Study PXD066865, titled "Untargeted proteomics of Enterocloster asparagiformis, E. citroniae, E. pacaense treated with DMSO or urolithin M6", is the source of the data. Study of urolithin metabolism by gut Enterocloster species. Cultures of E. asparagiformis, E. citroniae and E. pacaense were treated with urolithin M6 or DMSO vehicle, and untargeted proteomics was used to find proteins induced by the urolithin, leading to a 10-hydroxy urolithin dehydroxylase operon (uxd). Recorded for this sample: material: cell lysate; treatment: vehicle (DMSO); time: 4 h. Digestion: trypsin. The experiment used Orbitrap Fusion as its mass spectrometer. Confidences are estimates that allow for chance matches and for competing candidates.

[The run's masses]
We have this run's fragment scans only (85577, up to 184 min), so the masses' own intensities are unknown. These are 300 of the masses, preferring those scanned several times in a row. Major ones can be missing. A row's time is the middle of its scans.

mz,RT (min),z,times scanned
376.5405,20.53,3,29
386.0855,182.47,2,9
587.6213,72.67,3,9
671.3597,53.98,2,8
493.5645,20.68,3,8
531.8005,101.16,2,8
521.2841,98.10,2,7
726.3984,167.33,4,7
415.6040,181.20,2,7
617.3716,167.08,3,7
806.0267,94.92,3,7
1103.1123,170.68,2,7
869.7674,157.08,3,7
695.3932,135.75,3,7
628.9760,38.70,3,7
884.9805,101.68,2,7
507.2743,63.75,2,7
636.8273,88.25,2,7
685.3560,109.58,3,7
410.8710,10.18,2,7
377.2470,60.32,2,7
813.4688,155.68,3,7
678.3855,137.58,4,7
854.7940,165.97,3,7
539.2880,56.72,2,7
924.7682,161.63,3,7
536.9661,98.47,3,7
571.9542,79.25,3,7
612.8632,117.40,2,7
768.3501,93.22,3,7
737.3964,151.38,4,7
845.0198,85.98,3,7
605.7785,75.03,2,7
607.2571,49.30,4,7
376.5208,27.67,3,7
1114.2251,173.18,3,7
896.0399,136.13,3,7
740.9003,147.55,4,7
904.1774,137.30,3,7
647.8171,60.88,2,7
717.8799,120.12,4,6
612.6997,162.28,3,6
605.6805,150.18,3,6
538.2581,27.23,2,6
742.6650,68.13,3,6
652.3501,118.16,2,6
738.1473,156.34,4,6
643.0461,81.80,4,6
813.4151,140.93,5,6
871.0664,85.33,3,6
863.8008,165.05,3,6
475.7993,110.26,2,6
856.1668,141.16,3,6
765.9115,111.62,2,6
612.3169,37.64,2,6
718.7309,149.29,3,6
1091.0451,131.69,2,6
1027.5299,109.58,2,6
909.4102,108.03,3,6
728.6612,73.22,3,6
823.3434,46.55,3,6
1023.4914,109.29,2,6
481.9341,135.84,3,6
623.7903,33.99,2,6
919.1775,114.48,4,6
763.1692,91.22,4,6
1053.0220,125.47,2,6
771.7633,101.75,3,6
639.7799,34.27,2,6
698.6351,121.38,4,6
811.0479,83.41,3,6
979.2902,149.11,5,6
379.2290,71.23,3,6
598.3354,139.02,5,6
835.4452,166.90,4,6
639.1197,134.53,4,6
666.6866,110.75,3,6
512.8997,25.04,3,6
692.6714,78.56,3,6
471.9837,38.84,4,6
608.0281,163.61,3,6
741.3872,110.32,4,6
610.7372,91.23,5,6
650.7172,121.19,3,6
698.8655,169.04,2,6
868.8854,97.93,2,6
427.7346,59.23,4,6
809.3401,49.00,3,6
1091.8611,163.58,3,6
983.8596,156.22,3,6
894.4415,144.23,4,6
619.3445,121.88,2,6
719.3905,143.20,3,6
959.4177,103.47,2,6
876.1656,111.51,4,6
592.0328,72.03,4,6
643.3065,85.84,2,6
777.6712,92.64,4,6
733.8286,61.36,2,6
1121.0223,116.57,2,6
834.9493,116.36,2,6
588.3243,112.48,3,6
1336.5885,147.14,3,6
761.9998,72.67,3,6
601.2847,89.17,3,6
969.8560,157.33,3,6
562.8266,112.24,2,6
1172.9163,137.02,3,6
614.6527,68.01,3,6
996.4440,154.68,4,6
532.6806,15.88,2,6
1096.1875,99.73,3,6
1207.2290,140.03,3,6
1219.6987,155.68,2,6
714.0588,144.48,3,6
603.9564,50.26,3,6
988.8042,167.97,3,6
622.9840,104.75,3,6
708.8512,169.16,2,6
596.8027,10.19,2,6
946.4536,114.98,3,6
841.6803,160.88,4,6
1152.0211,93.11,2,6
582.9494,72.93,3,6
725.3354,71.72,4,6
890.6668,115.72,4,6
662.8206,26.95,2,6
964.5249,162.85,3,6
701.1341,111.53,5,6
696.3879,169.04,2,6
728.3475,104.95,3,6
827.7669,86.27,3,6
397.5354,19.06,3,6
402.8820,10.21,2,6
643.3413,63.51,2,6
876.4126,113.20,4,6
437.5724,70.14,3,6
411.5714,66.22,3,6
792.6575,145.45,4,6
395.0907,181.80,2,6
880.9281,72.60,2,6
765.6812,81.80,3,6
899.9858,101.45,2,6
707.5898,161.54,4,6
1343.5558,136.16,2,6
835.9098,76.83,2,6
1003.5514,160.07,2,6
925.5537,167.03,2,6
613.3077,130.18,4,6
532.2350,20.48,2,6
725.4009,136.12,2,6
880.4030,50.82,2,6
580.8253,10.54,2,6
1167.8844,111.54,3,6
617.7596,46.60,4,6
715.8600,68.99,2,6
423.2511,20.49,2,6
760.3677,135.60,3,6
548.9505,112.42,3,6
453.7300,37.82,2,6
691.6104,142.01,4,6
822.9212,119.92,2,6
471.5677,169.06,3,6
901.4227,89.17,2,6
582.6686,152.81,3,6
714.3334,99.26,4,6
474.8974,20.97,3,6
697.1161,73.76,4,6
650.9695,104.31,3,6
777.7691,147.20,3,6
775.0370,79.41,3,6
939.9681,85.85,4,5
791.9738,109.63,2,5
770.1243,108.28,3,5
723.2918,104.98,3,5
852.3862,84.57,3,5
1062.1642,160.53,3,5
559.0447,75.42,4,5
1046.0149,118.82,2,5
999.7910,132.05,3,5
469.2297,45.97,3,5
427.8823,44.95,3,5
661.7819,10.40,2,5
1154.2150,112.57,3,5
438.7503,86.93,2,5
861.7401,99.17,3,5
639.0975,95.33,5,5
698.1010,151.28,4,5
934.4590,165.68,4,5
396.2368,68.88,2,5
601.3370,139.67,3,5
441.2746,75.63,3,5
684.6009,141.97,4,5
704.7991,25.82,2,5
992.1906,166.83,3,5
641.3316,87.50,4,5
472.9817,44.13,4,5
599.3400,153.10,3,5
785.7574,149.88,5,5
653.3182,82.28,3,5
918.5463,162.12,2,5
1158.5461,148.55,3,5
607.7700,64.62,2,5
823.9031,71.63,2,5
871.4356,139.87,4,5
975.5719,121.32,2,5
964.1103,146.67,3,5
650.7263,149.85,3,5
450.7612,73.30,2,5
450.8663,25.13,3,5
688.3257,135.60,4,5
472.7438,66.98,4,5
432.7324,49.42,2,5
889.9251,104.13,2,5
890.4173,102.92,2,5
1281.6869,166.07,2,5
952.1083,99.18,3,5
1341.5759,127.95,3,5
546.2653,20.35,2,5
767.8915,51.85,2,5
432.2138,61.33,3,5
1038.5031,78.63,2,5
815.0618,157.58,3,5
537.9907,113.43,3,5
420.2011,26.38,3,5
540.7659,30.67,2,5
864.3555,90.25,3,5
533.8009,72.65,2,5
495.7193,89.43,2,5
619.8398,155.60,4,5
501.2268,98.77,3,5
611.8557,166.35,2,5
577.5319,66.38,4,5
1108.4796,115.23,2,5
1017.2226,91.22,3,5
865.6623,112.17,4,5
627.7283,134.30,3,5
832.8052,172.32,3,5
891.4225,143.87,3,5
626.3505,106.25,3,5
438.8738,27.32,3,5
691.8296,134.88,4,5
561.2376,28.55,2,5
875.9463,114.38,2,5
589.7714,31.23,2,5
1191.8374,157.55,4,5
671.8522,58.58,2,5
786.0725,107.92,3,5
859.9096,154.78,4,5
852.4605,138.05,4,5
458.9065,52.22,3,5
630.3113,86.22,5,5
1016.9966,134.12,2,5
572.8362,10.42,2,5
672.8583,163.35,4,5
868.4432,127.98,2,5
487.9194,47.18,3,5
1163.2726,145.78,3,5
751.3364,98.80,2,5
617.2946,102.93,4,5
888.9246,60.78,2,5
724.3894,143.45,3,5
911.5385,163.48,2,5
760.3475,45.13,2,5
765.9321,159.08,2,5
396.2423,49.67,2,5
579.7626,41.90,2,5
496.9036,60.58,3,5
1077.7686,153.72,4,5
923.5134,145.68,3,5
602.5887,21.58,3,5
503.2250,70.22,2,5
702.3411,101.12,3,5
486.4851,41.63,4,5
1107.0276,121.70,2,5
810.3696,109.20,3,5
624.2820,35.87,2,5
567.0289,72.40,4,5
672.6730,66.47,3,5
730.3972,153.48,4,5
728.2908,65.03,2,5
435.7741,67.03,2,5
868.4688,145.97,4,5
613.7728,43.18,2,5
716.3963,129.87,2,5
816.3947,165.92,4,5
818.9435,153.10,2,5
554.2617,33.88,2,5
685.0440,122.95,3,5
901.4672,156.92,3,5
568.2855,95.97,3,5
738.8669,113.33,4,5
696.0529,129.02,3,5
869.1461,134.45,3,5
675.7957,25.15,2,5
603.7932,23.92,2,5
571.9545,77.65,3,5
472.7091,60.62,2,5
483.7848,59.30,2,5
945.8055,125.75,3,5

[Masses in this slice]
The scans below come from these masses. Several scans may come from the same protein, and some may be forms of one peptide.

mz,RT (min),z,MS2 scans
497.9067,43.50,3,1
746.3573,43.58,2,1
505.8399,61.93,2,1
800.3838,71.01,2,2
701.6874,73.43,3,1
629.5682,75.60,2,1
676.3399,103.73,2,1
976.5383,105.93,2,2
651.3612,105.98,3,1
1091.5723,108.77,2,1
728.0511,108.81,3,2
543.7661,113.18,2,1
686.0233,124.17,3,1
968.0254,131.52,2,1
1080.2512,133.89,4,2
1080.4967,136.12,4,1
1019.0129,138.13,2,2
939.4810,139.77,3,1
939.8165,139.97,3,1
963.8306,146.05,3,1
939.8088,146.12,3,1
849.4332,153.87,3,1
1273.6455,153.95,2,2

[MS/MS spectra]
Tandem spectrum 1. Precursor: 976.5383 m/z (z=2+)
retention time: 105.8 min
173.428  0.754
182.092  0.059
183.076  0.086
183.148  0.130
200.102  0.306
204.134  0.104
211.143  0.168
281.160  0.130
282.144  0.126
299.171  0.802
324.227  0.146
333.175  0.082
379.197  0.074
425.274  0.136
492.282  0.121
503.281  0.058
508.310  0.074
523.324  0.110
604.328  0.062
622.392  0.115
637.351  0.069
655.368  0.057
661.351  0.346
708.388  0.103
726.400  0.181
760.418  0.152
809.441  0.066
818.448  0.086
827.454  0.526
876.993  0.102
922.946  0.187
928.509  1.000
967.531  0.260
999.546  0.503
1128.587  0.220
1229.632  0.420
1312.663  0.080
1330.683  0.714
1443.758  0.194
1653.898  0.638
Peptide call: QAVPLLTTEAPAVGTGIEGK - near certain, 99%
Peak identities: y(2) +GK (204.134) | y(3) +E (333.175) | y(5) +GI (503.281) | y(6) +T (604.328) | y(7) +G (661.351) | y(8) +V (760.418) | y(10) +PA (928.509) | y(11) +A (999.546) | y(12) +E (1128.587) | y(13) +T (1229.632) | y(14) +T (1330.683) | y(15) +L (1443.758) | y(17) +PL (1653.898) | y(17)(2+) (827.454) | y(18)(2+) +V (876.993) | b(2) +QA (200.102) | b(3) +V (299.171) | b(6) +PLL (622.392) | y(14)-18 (1312.663) | y(17)-18(2+) (818.448) | b(2)-18 (182.092) | b(2)-17 (183.076) | b(3)-18 (281.160) | b(3)-17 (282.144) | b(4)-17 (379.197) | b(5)-17 (492.282) | prec-18(2+) (967.531) | internal PL-28 (183.148) | internal PL (211.143) | internal PLL (324.227) | internal PLLT (425.274) | internal PLLTTE (655.368)

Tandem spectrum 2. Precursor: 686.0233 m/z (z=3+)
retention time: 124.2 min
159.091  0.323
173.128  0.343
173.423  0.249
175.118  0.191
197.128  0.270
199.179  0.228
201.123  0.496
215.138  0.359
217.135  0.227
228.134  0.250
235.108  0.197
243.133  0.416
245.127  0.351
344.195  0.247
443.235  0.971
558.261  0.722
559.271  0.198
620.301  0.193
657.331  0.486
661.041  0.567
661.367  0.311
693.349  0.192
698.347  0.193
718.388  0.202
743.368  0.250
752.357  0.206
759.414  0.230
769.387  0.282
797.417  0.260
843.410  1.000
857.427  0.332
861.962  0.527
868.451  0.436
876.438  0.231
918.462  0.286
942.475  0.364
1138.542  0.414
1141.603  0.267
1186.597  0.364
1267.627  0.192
Peptide call: AAEIQNAAVPFVWVDGPNR isolated at M+2 - near certain, 99%
Peak identities: y(1) +R (175.118) | y(4) +GPN (443.235) | y(5) +D (558.261) | y(6) +V (657.331) | y(7) +W (843.410) | y(8) +V (942.475) | y(10) +PF (1186.597) | b(7) (698.347) | b(8) +A (769.387) | b(9) +V (868.451) | b(8)-17 (752.357) | internal VP (197.128) | internal EI-28 (215.138) | internal PF-28 (217.135) | internal EI (243.133) | internal PF (245.127) | internal VPF (344.195) | immonium W (159.091)

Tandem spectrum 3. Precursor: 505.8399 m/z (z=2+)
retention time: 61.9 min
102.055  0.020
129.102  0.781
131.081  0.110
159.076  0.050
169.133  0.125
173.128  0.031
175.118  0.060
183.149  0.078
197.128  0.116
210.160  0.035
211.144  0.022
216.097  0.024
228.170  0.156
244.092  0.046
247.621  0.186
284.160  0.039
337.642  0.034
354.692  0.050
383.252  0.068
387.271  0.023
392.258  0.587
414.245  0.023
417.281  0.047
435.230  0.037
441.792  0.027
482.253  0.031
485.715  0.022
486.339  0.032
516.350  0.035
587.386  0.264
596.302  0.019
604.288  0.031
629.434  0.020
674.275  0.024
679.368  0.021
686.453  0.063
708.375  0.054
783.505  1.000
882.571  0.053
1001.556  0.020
Peptide call: KVPVTVLVR - near certain, 99%
Peak identities: y(1) +R (175.118) | y(3) +LV (387.271) | y(4) +V (486.339) | y(5) +T (587.386) | y(6) +V (686.453) | y(7) +P (783.505) | y(7)(2+) (392.258) | y(8) +V (882.571) | y(8)(2+) (441.792) | b(2) +KV (228.170) | y(7)-18(2+) (383.252) | b(2)-18 (210.160) | b(2)-17 (211.144) | internal VP-28 (169.133) | internal VP (197.128)
Likely interfering peptide: SANELNEELVAAKK (3+, m/z 505.94): b(2) (159.076) | y(4) (417.281) | y(5) (516.350) | y(6) (629.434) | y(9) (1001.556)

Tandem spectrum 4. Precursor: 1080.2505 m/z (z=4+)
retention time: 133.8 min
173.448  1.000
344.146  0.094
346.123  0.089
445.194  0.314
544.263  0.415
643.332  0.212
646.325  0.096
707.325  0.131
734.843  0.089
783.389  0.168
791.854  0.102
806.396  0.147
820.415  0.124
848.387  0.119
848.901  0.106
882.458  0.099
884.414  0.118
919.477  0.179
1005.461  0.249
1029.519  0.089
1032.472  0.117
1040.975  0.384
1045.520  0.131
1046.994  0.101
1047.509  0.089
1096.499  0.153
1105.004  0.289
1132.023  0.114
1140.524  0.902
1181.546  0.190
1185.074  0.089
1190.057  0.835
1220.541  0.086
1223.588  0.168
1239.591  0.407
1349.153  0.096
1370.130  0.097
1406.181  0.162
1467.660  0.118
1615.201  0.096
Peptide call: VTDEVVYLTADEEDNFVVAQANEALDEDGHFVHNNVSGR - near certain, 99%
Peak identities: y(6) (646.325) | y(7) +H (783.389) | y(8) +V (882.458) | y(9) +F (1029.519) | y(11) +GH (1223.588) | y(13) +ED (1467.660) | y(14)(2+) +D (791.854) | y(15)(2+) +L (848.387) | y(18)(2+) +NEA (1005.461) | y(19)(2+) +A (1040.975) | y(20)(2+) +Q (1105.004) | y(21)(2+) +A (1140.524) | y(22)(2+) +V (1190.057) | y(23)(2+) +V (1239.591) | y(25)(2+) +NF (1370.130) | b(4) (445.194) | b(5) +V (544.263) | b(6) +V (643.332) | b(7) +Y (806.396) | b(8) +L (919.477) | y(19)-17(2+) (1032.472) | y(20)-17(2+) (1096.499) | y(21)-17(2+) (1132.023) | y(22)-17(2+) (1181.546) | internal DEV (344.146) | internal TDE (346.123)

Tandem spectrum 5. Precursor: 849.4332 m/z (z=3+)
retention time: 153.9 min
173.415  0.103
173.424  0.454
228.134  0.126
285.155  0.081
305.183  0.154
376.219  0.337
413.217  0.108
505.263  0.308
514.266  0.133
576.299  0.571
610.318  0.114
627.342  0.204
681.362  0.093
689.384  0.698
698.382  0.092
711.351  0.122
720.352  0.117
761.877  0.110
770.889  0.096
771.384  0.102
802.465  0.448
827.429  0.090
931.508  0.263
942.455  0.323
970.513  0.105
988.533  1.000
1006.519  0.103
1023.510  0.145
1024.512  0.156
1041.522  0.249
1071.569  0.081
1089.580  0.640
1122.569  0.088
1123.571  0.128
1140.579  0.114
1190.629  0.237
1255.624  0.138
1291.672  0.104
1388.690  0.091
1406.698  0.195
Peptide call: LNGQTLAEDVVDTTTGEILAEAGTK - near certain, 99%
Peak identities: y(3) +GTK (305.183) | y(4) +A (376.219) | y(5) +E (505.263) | y(6) +A (576.299) | y(7) +L (689.384) | y(8) +I (802.465) | y(9) +E (931.508) | y(10) +G (988.533) | y(11) +T (1089.580) | y(12) +T (1190.629) | y(13) +T (1291.672) | y(14) +D (1406.698) | b(2) +LN (228.134) | b(3) +G (285.155) | b(4) +Q (413.217) | b(5) +T (514.266) | b(6) +L (627.342) | b(7) +A (698.382) | b(8) +E (827.429) | b(9) +D (942.455) | b(10) +V (1041.522) | b(11) +V (1140.579) | b(12) +D (1255.624) | y(10)-18 (970.513) | y(11)-18 (1071.569) | y(14)-18 (1388.690) | b(6)-17 (610.318) | b(7)-17 (681.362) | b(10)-18 (1023.510) | b(10)-17 (1024.512) | b(11)-18 (1122.569) | b(11)-17 (1123.571)

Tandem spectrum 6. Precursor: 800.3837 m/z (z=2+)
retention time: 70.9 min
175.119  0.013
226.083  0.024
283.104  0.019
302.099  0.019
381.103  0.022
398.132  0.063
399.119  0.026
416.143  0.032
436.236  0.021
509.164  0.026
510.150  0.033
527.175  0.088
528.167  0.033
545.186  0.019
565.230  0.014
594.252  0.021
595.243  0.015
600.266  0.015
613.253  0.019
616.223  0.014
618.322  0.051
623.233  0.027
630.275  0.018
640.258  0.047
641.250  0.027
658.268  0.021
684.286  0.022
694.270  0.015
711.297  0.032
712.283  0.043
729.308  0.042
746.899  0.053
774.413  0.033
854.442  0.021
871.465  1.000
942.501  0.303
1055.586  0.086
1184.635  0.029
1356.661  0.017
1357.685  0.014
Peptide call: ENGDELAPGVNETVR - near certain, 99%
Peak identities: y(1) +R (175.119) | y(5) (618.322) | y(7) +GV (774.413) | y(8) +P (871.465) | y(8)(2+) (436.236) | y(9) +A (942.501) | y(10) +L (1055.586) | y(11) +E (1184.635) | b(4) (416.143) | b(5) +E (545.186) | b(6) +L (658.268) | b(7) +A (729.308) | y(8)-17 (854.442) | b(2)-18 (226.083) | b(3)-18 (283.104) | b(4)-18 (398.132) | b(4)-17 (399.119) | b(5)-18 (527.175) | b(6)-18 (640.258) | b(6)-17 (641.250) | b(7)-18 (711.297) | b(7)-17 (712.283) | a(6) (630.275) | internal GDE (302.099)

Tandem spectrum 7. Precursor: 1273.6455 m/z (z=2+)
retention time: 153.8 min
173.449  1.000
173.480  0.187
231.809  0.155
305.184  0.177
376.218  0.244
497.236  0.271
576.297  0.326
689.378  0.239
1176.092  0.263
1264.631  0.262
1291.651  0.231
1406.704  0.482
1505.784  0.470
The same neutral mass as scan 5, in a different charge state and at about the same time. Shared peaks include scan 5's y(3), y(4), y(6), y(7), y(13) and y(14).
Peptide call: LNGQTLAEDVVDTTTGEILAEAGTK - very likely, 90%
Peak identities: y(3) +GTK (305.184) | y(4) +A (376.218) | y(6) +AE (576.297) | y(7) +L (689.378) | y(13) (1291.651) | y(14) +D (1406.704) | y(15) +V (1505.784) | b(5)-17 (497.236) | prec-18(2+) (1264.631)

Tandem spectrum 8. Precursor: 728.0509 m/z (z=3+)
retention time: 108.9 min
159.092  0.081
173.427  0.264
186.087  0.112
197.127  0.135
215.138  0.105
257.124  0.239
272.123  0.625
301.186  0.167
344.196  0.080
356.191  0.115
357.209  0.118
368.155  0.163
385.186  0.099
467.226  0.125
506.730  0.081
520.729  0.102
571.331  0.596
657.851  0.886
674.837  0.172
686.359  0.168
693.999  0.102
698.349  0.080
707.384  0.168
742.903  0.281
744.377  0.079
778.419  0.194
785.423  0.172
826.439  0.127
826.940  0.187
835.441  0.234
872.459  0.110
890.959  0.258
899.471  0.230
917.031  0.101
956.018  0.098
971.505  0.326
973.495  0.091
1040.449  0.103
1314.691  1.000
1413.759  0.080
Peptide call: AAEIQNAAVPFVWVDGPNRK - near certain, 99%
Peak identities: y(5) (571.331) | y(6) +D (686.359) | y(7) +V (785.423) | y(8) +W (971.505) | y(11) +PFV (1314.691) | y(11)(2+) (657.851) | y(12) +V (1413.759) | y(12)(2+) (707.384) | y(13)(2+) +A (742.903) | y(14)(2+) +A (778.419) | y(15)(2+) +N (835.441) | y(16)(2+) +Q (899.471) | y(17)(2+) +I (956.018) | b(3) +AAE (272.123) | b(7) (698.349) | y(15)-18(2+) (826.439) | y(16)-17(2+) (890.959) | internal NA (186.087) | internal VP (197.127) | internal NAA (257.124) | internal VPF (344.196) | internal IQN (356.191) | immonium W (159.092) | y(15)-18(2+) iso1 (826.940)

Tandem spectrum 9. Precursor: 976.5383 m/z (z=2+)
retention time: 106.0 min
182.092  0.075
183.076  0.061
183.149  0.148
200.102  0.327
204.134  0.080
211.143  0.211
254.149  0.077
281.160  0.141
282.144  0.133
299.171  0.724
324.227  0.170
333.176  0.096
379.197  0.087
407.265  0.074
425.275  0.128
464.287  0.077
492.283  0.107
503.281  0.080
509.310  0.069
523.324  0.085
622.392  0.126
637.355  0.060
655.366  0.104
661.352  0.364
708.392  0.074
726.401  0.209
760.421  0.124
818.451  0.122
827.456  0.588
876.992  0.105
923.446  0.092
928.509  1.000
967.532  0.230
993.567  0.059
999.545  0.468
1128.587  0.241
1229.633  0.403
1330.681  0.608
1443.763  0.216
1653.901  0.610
Same precursor as scan 1 and at about the same time. Shared peaks include scan 1's y(11), y(12), y(13), y(14), y(15), y(17), y(17)(2+) and y(18)(2+).
Peptide call: QAVPLLTTEAPAVGTGIEGK - near certain, 99%
Peak identities: y(2) +GK (204.134) | y(3) +E (333.176) | y(5) +GI (503.281) | y(7) +GT (661.352) | y(8) +V (760.421) | y(10) +PA (928.509) | y(11) +A (999.545) | y(12) +E (1128.587) | y(13) +T (1229.633) | y(14) +T (1330.681) | y(15) +L (1443.763) | y(17) +PL (1653.901) | y(17)(2+) (827.456) | y(18)(2+) +V (876.992) | b(2) +QA (200.102) | b(3) +V (299.171) | b(5) +PL (509.310) | b(6) +L (622.392) | y(17)-18(2+) (818.451) | b(2)-18 (182.092) | b(2)-17 (183.076) | b(3)-18 (281.160) | b(3)-17 (282.144) | b(4)-17 (379.197) | b(5)-17 (492.283) | prec-18(2+) (967.532) | internal PL-28 (183.149) | internal PL (211.143) | internal PLL (324.227) | internal PLLT (425.275) | internal PLLTTE (655.366)

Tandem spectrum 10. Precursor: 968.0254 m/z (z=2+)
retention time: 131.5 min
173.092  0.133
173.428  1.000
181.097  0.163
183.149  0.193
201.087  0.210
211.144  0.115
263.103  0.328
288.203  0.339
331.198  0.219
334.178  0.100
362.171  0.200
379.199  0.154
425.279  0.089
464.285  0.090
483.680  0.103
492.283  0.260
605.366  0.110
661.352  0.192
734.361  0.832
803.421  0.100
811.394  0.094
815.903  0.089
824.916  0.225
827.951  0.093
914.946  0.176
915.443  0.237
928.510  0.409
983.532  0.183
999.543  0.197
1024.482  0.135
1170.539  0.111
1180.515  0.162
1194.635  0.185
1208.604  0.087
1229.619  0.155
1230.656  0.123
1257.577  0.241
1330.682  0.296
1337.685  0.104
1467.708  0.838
Relative to scan 1, the neutral mass is about 17.03 Da lighter. Shared peaks include scan 1's y(7), y(10), y(11), y(13) and y(14). Shifted by that mass: scan 1's b(6) to 605.366.
Peptide call: [Gln->pyro-Glu]-QAVPLLTTEAPAVGTGIEGK - very likely, 90%
Peak identities: y(7) (661.352) | y(10) +PAV (928.510) | y(11) +A (999.543) | y(13) +TE (1229.619) | y(14) +T (1330.682) | b(4) (379.199) | b(5) +L (492.283) | b(6) +L (605.366) | b(4)-17 (362.171) | a(5) (464.285) | internal PLLT (425.279)

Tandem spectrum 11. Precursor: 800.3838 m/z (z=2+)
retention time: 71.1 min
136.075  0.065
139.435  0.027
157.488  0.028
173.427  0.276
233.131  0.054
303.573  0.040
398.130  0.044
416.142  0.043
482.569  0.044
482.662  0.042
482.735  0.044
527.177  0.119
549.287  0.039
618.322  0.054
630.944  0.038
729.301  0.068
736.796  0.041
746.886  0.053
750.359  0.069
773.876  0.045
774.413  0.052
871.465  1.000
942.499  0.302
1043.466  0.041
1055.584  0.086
Same precursor as scan 6 and at about the same time. The peaks in common include that scan's b(4), b(7), y(5), y(7), y(8), y(9) and y(10).
Peptide call: ENGDELAPGVNETVR - very likely, 90%
Peak identities: y(5) (618.322) | y(7) +GV (774.413) | y(8) +P (871.465) | y(9) +A (942.499) | y(10) +L (1055.584) | b(4) (416.142) | b(7) +ELA (729.301) | b(4)-18 (398.130) | b(5)-18 (527.177)

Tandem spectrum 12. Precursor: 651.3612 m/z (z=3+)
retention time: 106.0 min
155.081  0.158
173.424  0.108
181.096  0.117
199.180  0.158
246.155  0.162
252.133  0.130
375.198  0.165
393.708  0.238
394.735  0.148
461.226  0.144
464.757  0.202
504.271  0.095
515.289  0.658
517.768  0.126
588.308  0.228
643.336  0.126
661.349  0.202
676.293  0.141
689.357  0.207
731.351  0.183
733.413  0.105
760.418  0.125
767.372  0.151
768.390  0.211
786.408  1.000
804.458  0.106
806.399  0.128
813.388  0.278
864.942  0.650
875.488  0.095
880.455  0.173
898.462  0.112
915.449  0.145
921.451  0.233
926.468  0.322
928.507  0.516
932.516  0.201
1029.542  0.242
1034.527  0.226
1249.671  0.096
Same neutral mass as scan 1, in a different charge state and at about the same time. Shared peaks include scan 1's y(7), y(8) and y(10).
Peptide call: QAVPLLTTEAPAVGTGIEGK - toss-up, 60%
Peak identities: y(7) (661.349) | y(8) +V (760.418) | y(10) +PA (928.507) | y(10)(2+) (464.757) | y(7)-18 (643.336)
Likely interfering peptide: EGIHTAFGIPGAAINPVYK (3+, m/z 652.35): y(7) (804.458) | b(8) (813.388) | b(9) (926.468) | y(9) (932.516)

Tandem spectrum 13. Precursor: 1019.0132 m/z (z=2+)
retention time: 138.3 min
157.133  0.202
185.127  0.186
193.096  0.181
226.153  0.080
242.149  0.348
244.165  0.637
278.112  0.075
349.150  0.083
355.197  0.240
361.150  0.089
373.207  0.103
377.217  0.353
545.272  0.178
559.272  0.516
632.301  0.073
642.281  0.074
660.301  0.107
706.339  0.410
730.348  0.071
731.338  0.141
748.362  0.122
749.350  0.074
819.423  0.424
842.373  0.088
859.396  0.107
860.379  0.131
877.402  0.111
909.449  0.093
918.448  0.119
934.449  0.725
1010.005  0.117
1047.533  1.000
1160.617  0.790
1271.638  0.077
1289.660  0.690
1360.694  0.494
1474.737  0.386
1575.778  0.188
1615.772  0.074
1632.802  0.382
Peptide call: ALGYGTNAEILDLFGEEPK - near certain, 99%
Peak identities: y(2) +PK (244.165) | y(3) +E (373.207) | y(5) +GE (559.272) | y(6) +F (706.339) | y(7) +L (819.423) | y(8) +D (934.449) | y(9) +L (1047.533) | y(10) +I (1160.617) | y(11) +E (1289.660) | y(12) +A (1360.694) | y(13) +N (1474.737) | y(14) +T (1575.778) | y(15) +G (1632.802) | b(2) +AL (185.127) | b(3) +G (242.149) | b(8) (748.362) | b(9) +E (877.402) | y(2)-18 (226.153) | y(3)-18 (355.197) | y(11)-18 (1271.638) | y(15)-17 (1615.772) | b(6)-18 (545.272) | b(7)-17 (660.301) | b(8)-18 (730.348) | b(8)-17 (731.338) | b(9)-18 (859.396) | b(9)-17 (860.379) | a(2) (157.133) | prec-18(2+) (1010.005) | internal GYG (278.112)

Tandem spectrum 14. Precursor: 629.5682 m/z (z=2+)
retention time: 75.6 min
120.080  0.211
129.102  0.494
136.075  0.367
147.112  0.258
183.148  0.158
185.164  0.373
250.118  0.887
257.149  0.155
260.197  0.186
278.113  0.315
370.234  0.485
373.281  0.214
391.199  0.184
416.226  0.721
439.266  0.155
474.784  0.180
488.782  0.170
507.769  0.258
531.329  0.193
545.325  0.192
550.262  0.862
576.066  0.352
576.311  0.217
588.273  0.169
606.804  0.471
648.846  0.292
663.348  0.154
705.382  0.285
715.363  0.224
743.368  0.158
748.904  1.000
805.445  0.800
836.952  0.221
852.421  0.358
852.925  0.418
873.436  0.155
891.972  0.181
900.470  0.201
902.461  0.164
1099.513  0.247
Peptide call: unidentified

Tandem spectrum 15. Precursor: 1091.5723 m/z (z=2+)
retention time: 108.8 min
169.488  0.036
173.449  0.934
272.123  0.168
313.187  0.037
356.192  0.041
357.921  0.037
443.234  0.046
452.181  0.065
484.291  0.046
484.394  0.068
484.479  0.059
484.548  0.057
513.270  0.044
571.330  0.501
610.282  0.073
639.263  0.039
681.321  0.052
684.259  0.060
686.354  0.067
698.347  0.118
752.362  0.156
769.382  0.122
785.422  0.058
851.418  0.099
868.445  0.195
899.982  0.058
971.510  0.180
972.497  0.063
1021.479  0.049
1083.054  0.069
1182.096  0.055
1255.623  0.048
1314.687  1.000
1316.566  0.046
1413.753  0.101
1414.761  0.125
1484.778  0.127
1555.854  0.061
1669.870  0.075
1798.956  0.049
Same neutral mass as scan 8, in a different charge state and at about the same time. The peaks in common include that scan's b(3), b(7), y(5), y(6), y(7), y(8), y(11) and y(12).
Peptide call: AAEIQNAAVPFVWVDGPNRK - near certain, 99%
Peak identities: y(5) (571.330) | y(6) +D (686.354) | y(7) +V (785.422) | y(8) +W (971.510) | y(11) +PFV (1314.687) | y(12) +V (1413.753) | y(13) +A (1484.778) | y(14) +A (1555.854) | y(15) +N (1669.870) | b(3) +AAE (272.123) | b(5) +IQ (513.270) | b(7) +NA (698.347) | b(8) +A (769.382) | b(9) +V (868.445) | b(6)-17 (610.282) | b(7)-17 (681.321) | b(8)-17 (752.362) | b(9)-17 (851.418) | prec-17(2+) (1083.054) | internal IQN (356.192) | y(12) iso1 (1414.761)

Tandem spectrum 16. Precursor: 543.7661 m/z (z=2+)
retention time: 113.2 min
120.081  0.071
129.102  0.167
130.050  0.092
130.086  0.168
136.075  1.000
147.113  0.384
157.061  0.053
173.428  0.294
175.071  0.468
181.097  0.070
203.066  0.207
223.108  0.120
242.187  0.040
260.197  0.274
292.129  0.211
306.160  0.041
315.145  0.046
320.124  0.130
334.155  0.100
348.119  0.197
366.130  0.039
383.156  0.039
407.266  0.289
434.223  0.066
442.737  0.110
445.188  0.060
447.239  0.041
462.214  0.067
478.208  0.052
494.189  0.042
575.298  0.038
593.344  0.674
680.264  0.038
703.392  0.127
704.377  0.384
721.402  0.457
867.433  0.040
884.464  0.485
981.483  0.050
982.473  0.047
Peptide call: DSYQWFLK - near certain, 99%
Peak identities: y(1) +K (147.113) | y(2) +L (260.197) | y(3) +F (407.266) | y(4) +W (593.344) | y(5) +Q (721.402) | y(6) +Y (884.464) | y(6)(2+) (442.737) | b(2) +DS (203.066) | b(3) +Y (366.130) | b(4) +Q (494.189) | b(5) +W (680.264) | y(1)-18 (129.102) | y(1)-17 (130.086) | y(2)-18 (242.187) | y(5)-17 (704.377) | y(6)-17 (867.433) | y(6)-17(2+) (434.223) | b(3)-18 (348.119) | a(2) (175.071) | internal YQ (292.129) | internal WF-28 (306.160) | internal QW (315.145) | internal WF (334.155) | internal WFL (447.239) | internal QWF (462.214) | internal YQW (478.208) | internal QWFL (575.298) | immonium F (120.081) | immonium Y (136.075)

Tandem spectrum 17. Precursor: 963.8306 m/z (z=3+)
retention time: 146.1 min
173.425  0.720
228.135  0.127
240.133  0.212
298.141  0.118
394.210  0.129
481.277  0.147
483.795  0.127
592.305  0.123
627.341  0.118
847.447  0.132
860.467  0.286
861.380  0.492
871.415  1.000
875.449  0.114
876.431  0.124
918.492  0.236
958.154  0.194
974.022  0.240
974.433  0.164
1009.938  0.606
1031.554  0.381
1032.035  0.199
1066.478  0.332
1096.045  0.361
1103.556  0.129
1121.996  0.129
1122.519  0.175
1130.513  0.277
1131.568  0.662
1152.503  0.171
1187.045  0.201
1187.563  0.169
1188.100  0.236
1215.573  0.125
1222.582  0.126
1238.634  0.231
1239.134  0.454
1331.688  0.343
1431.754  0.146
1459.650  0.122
Peptide call: LNGQTLAEDVVDTTTGEILAEAGTKVDK isolated at M+1 - very likely, 90%
Peak identities: y(8) (847.447) | y(9) +A (918.492) | y(10) +L (1031.554) | y(14) (1431.754) | y(19)(2+) (974.022) | y(21)(2+) +ED (1096.045) | y(22)(2+) +A (1131.568) | y(23)(2+) +L (1188.100) | y(24)(2+) +T (1238.634) | b(2) +LN (228.135) | b(6) (627.341) | y(24)(2+) iso1 (1239.134)

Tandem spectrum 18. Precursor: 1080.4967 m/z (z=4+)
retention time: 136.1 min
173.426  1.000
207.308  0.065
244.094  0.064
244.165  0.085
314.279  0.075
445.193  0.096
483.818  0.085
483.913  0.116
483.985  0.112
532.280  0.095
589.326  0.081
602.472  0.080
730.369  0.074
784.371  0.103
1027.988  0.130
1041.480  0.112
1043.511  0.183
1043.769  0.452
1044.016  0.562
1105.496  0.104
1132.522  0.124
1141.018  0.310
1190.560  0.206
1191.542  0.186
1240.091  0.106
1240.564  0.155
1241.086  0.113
Peptide call: VTDEVVYLTADEEDNFVVAQANEALDEDGHFVHN[Deamidated]NVSGR - toss-up, 45%; VTDEVVYLTADEEDNFVVAQANEALDEDGHFVHNN[Deamidated]VSGR - long shot, 10%
The peaks do not settle the modification site.
Peak identities, assuming the first: y(5) (532.280) | y(7) +HN[Deamidated] (784.371) | y(19)(2+) (1041.480) | y(20)(2+) +Q (1105.496) | y(21)(2+) +A (1141.018) | y(22)(2+) +V (1190.560) | y(23)(2+) +V (1240.091) | b(4) (445.193) | y(21)-17(2+) (1132.522)

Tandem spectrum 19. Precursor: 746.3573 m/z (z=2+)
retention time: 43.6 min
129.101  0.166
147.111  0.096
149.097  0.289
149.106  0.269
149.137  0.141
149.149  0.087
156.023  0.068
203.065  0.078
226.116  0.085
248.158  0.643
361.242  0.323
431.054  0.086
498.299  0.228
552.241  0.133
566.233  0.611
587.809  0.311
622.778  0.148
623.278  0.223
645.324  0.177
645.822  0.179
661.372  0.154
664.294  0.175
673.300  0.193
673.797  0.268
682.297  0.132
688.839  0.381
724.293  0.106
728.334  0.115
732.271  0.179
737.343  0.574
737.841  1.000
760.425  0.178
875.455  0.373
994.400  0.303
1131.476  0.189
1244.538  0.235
Peptide call: DSDGNKDVYHLTK - near certain, 99%
Peak identities: y(1) +K (147.111) | y(2) +T (248.158) | y(3) +L (361.242) | y(4) +H (498.299) | y(6) +VY (760.425) | y(7) +D (875.455) | y(10)(2+) +GNK (587.809) | y(11)(2+) +D (645.324) | y(12)(2+) +S (688.839) | b(2) +DS (203.065) | b(7) (732.271) | b(9) +VY (994.400) | b(10)(2+) +H (566.233) | b(11) +L (1244.538) | b(11)(2+) (622.778) | b(12)(2+) +T (673.300) | y(1)-18 (129.101) | b(12)-18(2+) (664.294) | prec-18(2+) (737.343) | prec-17(2+) (737.841) | b(11)(2+) iso1 (623.278) | y(11)(2+) iso1 (645.822) | b(12)(2+) iso1 (673.797)

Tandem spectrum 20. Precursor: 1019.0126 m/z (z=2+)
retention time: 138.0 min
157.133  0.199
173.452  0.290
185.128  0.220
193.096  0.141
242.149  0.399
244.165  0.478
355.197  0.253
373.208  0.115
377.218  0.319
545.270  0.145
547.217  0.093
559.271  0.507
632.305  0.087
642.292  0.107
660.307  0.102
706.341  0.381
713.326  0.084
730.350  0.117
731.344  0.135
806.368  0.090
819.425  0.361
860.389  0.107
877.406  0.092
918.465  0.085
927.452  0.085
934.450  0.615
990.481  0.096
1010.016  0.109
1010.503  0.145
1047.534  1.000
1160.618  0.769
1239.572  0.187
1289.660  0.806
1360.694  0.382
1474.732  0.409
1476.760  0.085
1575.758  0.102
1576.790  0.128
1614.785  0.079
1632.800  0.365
The same precursor as scan 13 and at about the same time. Recurring here: scan 13's y(7), y(8), y(9), y(10), y(11), y(12), y(13) and y(15).
Peptide call: ALGYGTNAEILDLFGEEPK - near certain, 99%
Peak identities: y(2) +PK (244.165) | y(3) +E (373.208) | y(5) +GE (559.271) | y(6) +F (706.341) | y(7) +L (819.425) | y(8) +D (934.450) | y(9) +L (1047.534) | y(10) +I (1160.618) | y(11) +E (1289.660) | y(12) +A (1360.694) | y(13) +N (1474.732) | y(15) +GT (1632.800) | b(2) +AL (185.128) | b(3) +G (242.149) | b(9) (877.406) | b(10) +I (990.481) | y(3)-18 (355.197) | y(15)-18 (1614.785) | b(6)-18 (545.270) | b(8)-18 (730.350) | a(2) (157.133) | prec-18(2+) (1010.016) | prec-17(2+) (1010.503)

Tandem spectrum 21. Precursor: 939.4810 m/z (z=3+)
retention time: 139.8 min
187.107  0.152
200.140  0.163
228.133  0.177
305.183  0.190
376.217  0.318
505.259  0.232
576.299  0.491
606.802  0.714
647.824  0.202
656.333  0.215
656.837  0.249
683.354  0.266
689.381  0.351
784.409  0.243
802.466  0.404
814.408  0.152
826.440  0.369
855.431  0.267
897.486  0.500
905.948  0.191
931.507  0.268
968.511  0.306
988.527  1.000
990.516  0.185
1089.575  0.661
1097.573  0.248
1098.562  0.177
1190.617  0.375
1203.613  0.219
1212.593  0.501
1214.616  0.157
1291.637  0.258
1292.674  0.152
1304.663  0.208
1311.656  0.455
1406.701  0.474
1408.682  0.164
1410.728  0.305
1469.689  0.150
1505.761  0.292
Relative to scan 5, the neutral mass is about 270.14 Da heavier. Recurring here: that scan's y(6), y(7), y(8), y(9), y(10), y(11), y(12) and y(14). Moved by the same mass: scan 5's b(4) to 683.354 (b(6) here), b(5) to 784.409 (b(7) here), b(6) to 897.486 (b(8) here), b(7) to 968.511 (b(9) here), b(8) to 1097.573 (b(10) here).
Peptide call: NRLNGQTLAEDVVDTTTGEILAEAGTK - near certain, 99%
Peak identities: y(3) +GTK (305.183) | y(4) +A (376.217) | y(5) +E (505.259) | y(6) +A (576.299) | y(7) +L (689.381) | y(8) +I (802.466) | y(9) +E (931.507) | y(10) +G (988.527) | y(11) +T (1089.575) | y(12) +T (1190.617) | y(14) +DT (1406.701) | y(15) +V (1505.761) | b(6) (683.354) | b(7) +T (784.409) | b(8) +L (897.486) | b(9) +A (968.511) | b(10) +E (1097.573) | b(11) +D (1212.593) | b(11)(2+) (606.802) | b(12) +V (1311.656) | b(12)(2+) (656.333) | b(13) +V (1410.728) | b(12)-17(2+) (647.824) | b(16)-18(2+) (855.431) | b(17)-18(2+) (905.948) | internal LN-28 (200.140) | internal LN (228.133) | b(12)(2+) iso1 (656.837)

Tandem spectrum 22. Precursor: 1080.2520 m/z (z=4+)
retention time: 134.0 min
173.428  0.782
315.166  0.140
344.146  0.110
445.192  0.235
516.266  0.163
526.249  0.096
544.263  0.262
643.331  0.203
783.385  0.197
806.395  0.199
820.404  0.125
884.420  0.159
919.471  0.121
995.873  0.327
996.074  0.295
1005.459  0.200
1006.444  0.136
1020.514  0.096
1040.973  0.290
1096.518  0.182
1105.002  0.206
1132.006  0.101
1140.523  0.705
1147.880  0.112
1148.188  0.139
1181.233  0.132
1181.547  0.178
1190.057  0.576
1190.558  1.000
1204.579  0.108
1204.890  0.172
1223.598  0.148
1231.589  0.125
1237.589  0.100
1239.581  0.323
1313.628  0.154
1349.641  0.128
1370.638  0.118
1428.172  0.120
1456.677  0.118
Same precursor as scan 4 and at about the same time. Shared peaks include that scan's y(7), y(11), y(18)(2+), y(19)(2+), y(20)(2+), y(21)(2+), y(22)(2+) and y(23)(2+).
Peptide call: VTDEVVYLTADEEDNFVVAQANEALDEDGHFVHNNVSGR - very likely, 90%
Peak identities: y(7) (783.385) | y(11) (1223.598) | y(18)(2+) (1005.459) | y(19)(2+) +A (1040.973) | y(20)(2+) +Q (1105.002) | y(21)(2+) +A (1140.523) | y(22)(2+) +V (1190.057) | y(23)(2+) +V (1239.581) | b(4) (445.192) | b(5) +V (544.263) | b(6) +V (643.331) | b(7) +Y (806.395) | b(8) +L (919.471) | b(9) +T (1020.514) | y(21)-17(2+) (1132.006) | y(22)-17(2+) (1181.547) | b(5)-18 (526.249) | a(5) (516.266) | internal DEV (344.146) | y(22)(2+) iso1 (1190.558)

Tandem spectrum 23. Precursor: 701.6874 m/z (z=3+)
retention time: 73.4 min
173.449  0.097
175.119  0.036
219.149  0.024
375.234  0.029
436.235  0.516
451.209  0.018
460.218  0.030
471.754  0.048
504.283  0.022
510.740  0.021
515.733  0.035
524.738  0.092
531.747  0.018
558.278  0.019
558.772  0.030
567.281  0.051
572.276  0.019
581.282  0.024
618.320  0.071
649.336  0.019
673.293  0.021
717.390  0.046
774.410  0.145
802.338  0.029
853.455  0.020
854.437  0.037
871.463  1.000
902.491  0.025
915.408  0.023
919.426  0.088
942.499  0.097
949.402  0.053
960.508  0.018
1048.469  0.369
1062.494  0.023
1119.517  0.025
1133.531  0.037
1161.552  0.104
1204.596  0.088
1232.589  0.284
Against scan 11, this peptide measures about 503.29 Da heavier. The peaks in common include scan 11's y(5), y(7), y(8) and y(9). Shifted by that mass: that scan's b(4) to 919.426 (b(8) here), b(7) to 1232.589 (b(11) here).
Peptide call: VFTRENGDELAPGVNETVR - near certain, 99%
Peak identities: y(1) +R (175.119) | y(3) +TV (375.234) | y(5) +NE (618.320) | y(6) +V (717.390) | y(7) +G (774.410) | y(8) +P (871.463) | y(8)(2+) (436.235) | y(9) +A (942.499) | y(9)(2+) (471.754) | b(8) (919.426) | b(8)(2+) (460.218) | b(9) +E (1048.469) | b(9)(2+) (524.738) | b(10) +L (1161.552) | b(10)(2+) (581.282) | b(11) +A (1232.589) | y(8)-18 (853.455) | y(8)-17 (854.437) | b(8)-18(2+) (451.209) | b(9)-18(2+) (515.733) | b(10)-18(2+) (572.276) | a(2) (219.149) | a(11) (1204.596)

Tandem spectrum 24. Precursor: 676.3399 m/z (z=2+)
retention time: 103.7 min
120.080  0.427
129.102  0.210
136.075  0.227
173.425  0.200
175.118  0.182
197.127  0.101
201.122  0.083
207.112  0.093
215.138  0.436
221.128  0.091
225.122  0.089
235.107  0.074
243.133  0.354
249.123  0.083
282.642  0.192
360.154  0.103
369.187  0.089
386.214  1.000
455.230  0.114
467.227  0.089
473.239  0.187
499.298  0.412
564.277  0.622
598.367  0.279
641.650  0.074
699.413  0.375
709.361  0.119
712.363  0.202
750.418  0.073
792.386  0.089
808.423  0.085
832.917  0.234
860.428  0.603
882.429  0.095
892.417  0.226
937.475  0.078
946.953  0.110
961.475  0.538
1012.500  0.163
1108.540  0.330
Peptide call: ELFTC[+58.0055]TVIPNR isolated at M+1 - very likely, 90%
Peak identities: y(1) +R (175.118) | y(3) +PN (386.214) | y(4) +I (499.298) | y(5) +V (598.367) | y(6) +T (699.413) | y(7) +C[+58.0055] (860.428) | y(8) +T (961.475) | y(9) +F (1108.540) | b(2) +EL (243.133) | y(3)-17 (369.187) | b(2)-18 (225.122) | b(4)-18 (473.239) | a(2) (215.138) | internal TV (201.122) | internal FT-28 (221.128) | internal FT (249.123) | immonium F (120.080)

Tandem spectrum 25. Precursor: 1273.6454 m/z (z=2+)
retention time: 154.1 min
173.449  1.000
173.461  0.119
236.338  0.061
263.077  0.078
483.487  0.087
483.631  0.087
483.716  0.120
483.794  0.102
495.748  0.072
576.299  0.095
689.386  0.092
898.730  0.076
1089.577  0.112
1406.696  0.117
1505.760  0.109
The same precursor as scan 7 and at about the same time. Recurring here: that scan's y(6), y(7), y(14) and y(15).
Peptide call: LNGQTLAEDVVDTTTGEILAEAGTK - toss-up, 60%
Peak identities: y(6) (576.299) | y(7) +L (689.386) | y(11) (1089.577) | y(14) +DTT (1406.696) | y(15) +V (1505.760)

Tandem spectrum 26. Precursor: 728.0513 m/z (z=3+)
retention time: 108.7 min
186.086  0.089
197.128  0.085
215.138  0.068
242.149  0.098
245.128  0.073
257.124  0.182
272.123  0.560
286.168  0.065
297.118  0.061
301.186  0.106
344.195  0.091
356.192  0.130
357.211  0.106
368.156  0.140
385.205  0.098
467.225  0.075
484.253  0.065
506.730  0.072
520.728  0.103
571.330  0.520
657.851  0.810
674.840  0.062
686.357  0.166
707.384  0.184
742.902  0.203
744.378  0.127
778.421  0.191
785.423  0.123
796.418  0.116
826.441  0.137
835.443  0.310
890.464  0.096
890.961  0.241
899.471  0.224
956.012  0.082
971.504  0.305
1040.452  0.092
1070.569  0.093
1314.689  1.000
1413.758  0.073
The same precursor as scan 8 and at about the same time. Shared peaks include scan 8's y(11)(2+), y(12), y(12)(2+), y(13)(2+), y(14)(2+), y(15)(2+), y(16)(2+) and y(17)(2+).
Peptide call: AAEIQNAAVPFVWVDGPNRK - near certain, 99%
Peak identities: y(5) (571.330) | y(5)(2+) (286.168) | y(6) +D (686.357) | y(7) +V (785.423) | y(8) +W (971.504) | y(9) +V (1070.569) | y(11) +PF (1314.689) | y(11)(2+) (657.851) | y(12) +V (1413.758) | y(12)(2+) (707.384) | y(13)(2+) +A (742.902) | y(14)(2+) +A (778.421) | y(15)(2+) +N (835.443) | y(16)(2+) +Q (899.471) | y(17)(2+) +I (956.012) | b(3) +AAE (272.123) | b(4) +I (385.205) | y(15)-18(2+) (826.441) | y(16)-18(2+) (890.464) | y(16)-17(2+) (890.961) | a(4) (357.211) | internal NA (186.086) | internal VP (197.128) | internal IQ (242.149) | internal PF (245.128) | internal NAA (257.124) | internal VPF (344.195) | internal IQN (356.192)

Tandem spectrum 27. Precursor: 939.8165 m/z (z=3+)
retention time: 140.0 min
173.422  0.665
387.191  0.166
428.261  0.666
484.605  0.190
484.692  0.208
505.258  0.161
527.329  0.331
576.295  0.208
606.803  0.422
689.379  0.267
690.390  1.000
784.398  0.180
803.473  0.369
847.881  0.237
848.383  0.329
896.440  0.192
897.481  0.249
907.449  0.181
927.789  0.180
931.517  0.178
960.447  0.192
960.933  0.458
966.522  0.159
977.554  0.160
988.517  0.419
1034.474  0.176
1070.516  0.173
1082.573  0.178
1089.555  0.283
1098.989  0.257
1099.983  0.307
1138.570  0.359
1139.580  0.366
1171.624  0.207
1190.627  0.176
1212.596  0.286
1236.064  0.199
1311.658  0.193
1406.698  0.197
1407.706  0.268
Peptide call: NRLNGQTLAEDVVDTTTGEILAEAGTK isolated at M+1 - very likely, 90%
Peak identities: y(5) (505.258) | y(6) +A (576.295) | y(7) +L (689.379) | y(9) +EI (931.517) | y(10) +G (988.517) | y(11) +T (1089.555) | y(12) +T (1190.627) | y(14) +DT (1406.698) | b(7) (784.398) | b(8) +L (897.481) | b(11) +AED (1212.596) | b(11)(2+) (606.803) | b(12) +V (1311.658) | y(14) iso1 (1407.706)

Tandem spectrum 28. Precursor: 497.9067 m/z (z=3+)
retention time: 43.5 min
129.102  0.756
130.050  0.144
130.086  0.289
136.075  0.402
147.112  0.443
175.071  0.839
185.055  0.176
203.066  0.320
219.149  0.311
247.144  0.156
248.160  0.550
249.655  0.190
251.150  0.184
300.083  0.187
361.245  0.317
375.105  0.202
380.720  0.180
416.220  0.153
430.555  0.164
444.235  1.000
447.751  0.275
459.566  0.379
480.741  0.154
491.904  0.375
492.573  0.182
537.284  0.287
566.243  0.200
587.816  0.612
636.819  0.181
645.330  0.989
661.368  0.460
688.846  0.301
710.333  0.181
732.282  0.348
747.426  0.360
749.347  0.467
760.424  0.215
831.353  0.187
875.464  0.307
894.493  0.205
The same neutral mass as scan 19, in a different charge state and at about the same time. Recurring here: that scan's b(10)(2+), y(1), y(2), y(3), y(7), y(10)(2+), y(11)(2+) and y(12)(2+).
Peptide call: DSDGNKDVYHLTK - near certain, 99%
Peak identities: y(1) +K (147.112) | y(2) +T (248.160) | y(3) +L (361.245) | y(4)(2+) +H (249.655) | y(5) +Y (661.368) | y(6)(2+) +V (380.720) | y(7) +D (875.464) | y(10)(2+) +GNK (587.816) | y(11)(2+) +D (645.330) | y(11)(3+) (430.555) | y(12)(2+) +S (688.846) | y(12)(3+) (459.566) | b(2) +DS (203.066) | b(7) (732.282) | b(8) +V (831.353) | b(10)(2+) +YH (566.243) | y(1)-18 (129.102) | y(1)-17 (130.086) | y(11)-17(2+) (636.819) | b(2)-18 (185.055) | b(3)-18 (300.083) | a(2) (175.071) | prec-18(3+) (491.904) | internal HL (251.150) | immonium Y (136.075)

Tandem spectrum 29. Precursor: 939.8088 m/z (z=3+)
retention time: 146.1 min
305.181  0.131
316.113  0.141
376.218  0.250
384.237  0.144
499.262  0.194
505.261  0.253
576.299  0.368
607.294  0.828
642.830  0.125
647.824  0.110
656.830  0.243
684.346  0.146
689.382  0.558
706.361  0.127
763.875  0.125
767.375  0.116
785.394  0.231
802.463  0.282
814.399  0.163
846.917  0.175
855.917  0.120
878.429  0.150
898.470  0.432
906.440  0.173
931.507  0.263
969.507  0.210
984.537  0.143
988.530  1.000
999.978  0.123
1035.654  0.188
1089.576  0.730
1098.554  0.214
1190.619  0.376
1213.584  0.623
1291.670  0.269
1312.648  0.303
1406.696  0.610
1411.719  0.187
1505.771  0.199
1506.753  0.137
Compared with scan 21, the neutral mass is about 0.98 Da heavier. The peaks in common include that scan's y(7), y(8), y(9), y(10), y(11), y(12), y(14) and y(15). Shifted by that mass: scan 21's b(6) to 684.346, b(7) to 785.394, b(8) to 898.470, b(9) to 969.507, b(10) to 1098.554.
Peptide call: NRLN[Deamidated]GQTLAEDVVDTTTGEILAEAGTK - very likely, 95%
Peak identities: y(3) +GTK (305.181) | y(4) +A (376.218) | y(5) +E (505.261) | y(6) +A (576.299) | y(7) +L (689.382) | y(8) +I (802.463) | y(9) +E (931.507) | y(10) +G (988.530) | y(11) +T (1089.576) | y(12) +T (1190.619) | y(13) +T (1291.670) | y(14) +D (1406.696) | y(15) +V (1505.771) | b(3) +NRL (384.237) | b(4) +N[Deamidated] (499.262) | b(6) +GQ (684.346) | b(7) +T (785.394) | b(8) +L (898.470) | b(9) +A (969.507) | b(10) +E (1098.554) | b(11) +D (1213.584) | b(11)(2+) (607.294) | b(12) +V (1312.648) | b(12)(2+) (656.830) | b(13) +V (1411.719) | b(13)(2+) (706.361) | b(14)(2+) +D (763.875) | b(15)(2+) +T (814.399) | b(7)-18 (767.375) | b(12)-18(2+) (647.824) | b(16)-18(2+) (855.917) | b(17)-18(2+) (906.440) | internal AED (316.113)

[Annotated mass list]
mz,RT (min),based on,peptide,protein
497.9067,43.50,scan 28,DSDGNKDVYHLTK,rpoB
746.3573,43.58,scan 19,DSDGNKDVYHLTK,rpoB
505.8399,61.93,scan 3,KVPVTVLVR,rpoB
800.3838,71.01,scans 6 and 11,ENGDELAPGVNETVR,rpoB
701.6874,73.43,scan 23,VFTRENGDELAPGVNETVR,rpoB
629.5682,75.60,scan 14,not assigned,-
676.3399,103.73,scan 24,ELFTC[+58.0055]TVIPNR isolated at M+1,rpoB
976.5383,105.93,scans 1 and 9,QAVPLLTTEAPAVGTGIEGK,rpoB
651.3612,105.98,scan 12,QAVPLLTTEAPAVGTGIEGK (uncertain),"rpoB, if the peptide is right"
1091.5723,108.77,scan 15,AAEIQNAAVPFVWVDGPNRK,rpoB
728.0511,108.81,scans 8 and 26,AAEIQNAAVPFVWVDGPNRK,rpoB
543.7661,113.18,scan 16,DSYQWFLK,rpoB
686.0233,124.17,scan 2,AAEIQNAAVPFVWVDGPNR isolated at M+2,rpoB
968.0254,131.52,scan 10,[Gln->pyro-Glu]-QAVPLLTTEAPAVGTGIEGK,rpoB
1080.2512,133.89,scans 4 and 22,VTDEVVYLTADEEDNFVVAQANEALDEDGHFVHNNVSGR,rpoB
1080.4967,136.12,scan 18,VTDEVVYLTADEEDNFVVAQANEALDEDGHFVHN[Deamidated]NVSGR (only a guess),"rpoB, if the peptide is right"
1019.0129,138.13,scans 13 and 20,ALGYGTNAEILDLFGEEPK,rpoB
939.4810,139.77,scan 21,NRLNGQTLAEDVVDTTTGEILAEAGTK,rpoB
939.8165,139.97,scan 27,NRLNGQTLAEDVVDTTTGEILAEAGTK isolated at M+1,rpoB
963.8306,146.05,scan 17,LNGQTLAEDVVDTTTGEILAEAGTKVDK isolated at M+1,rpoB
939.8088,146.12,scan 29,NRLN[Deamidated]GQTLAEDVVDTTTGEILAEAGTK,rpoB
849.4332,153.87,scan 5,LNGQTLAEDVVDTTTGEILAEAGTK,rpoB
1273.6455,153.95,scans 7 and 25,LNGQTLAEDVVDTTTGEILAEAGTK,rpoB

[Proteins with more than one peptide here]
- Scans 1, 2, 3, 4, 5, 6, 7, 8, 9, 10, 11, 13, 15, 16, 17, 19, 20, 21, 22, 23, 24, 26, 27, 28 and 29: 14 peptides of DNA-directed RNA polymerase (rpoB, C0D8B7, [Clostridium] asparagiforme). These scans cover residues 21-28, 144-154, 177-204, 271-300, 303-322, 571-609, 660-679, 709-721 and 899-917 of its 1080 residues. Scans 12, 18 and 25 may belong here too.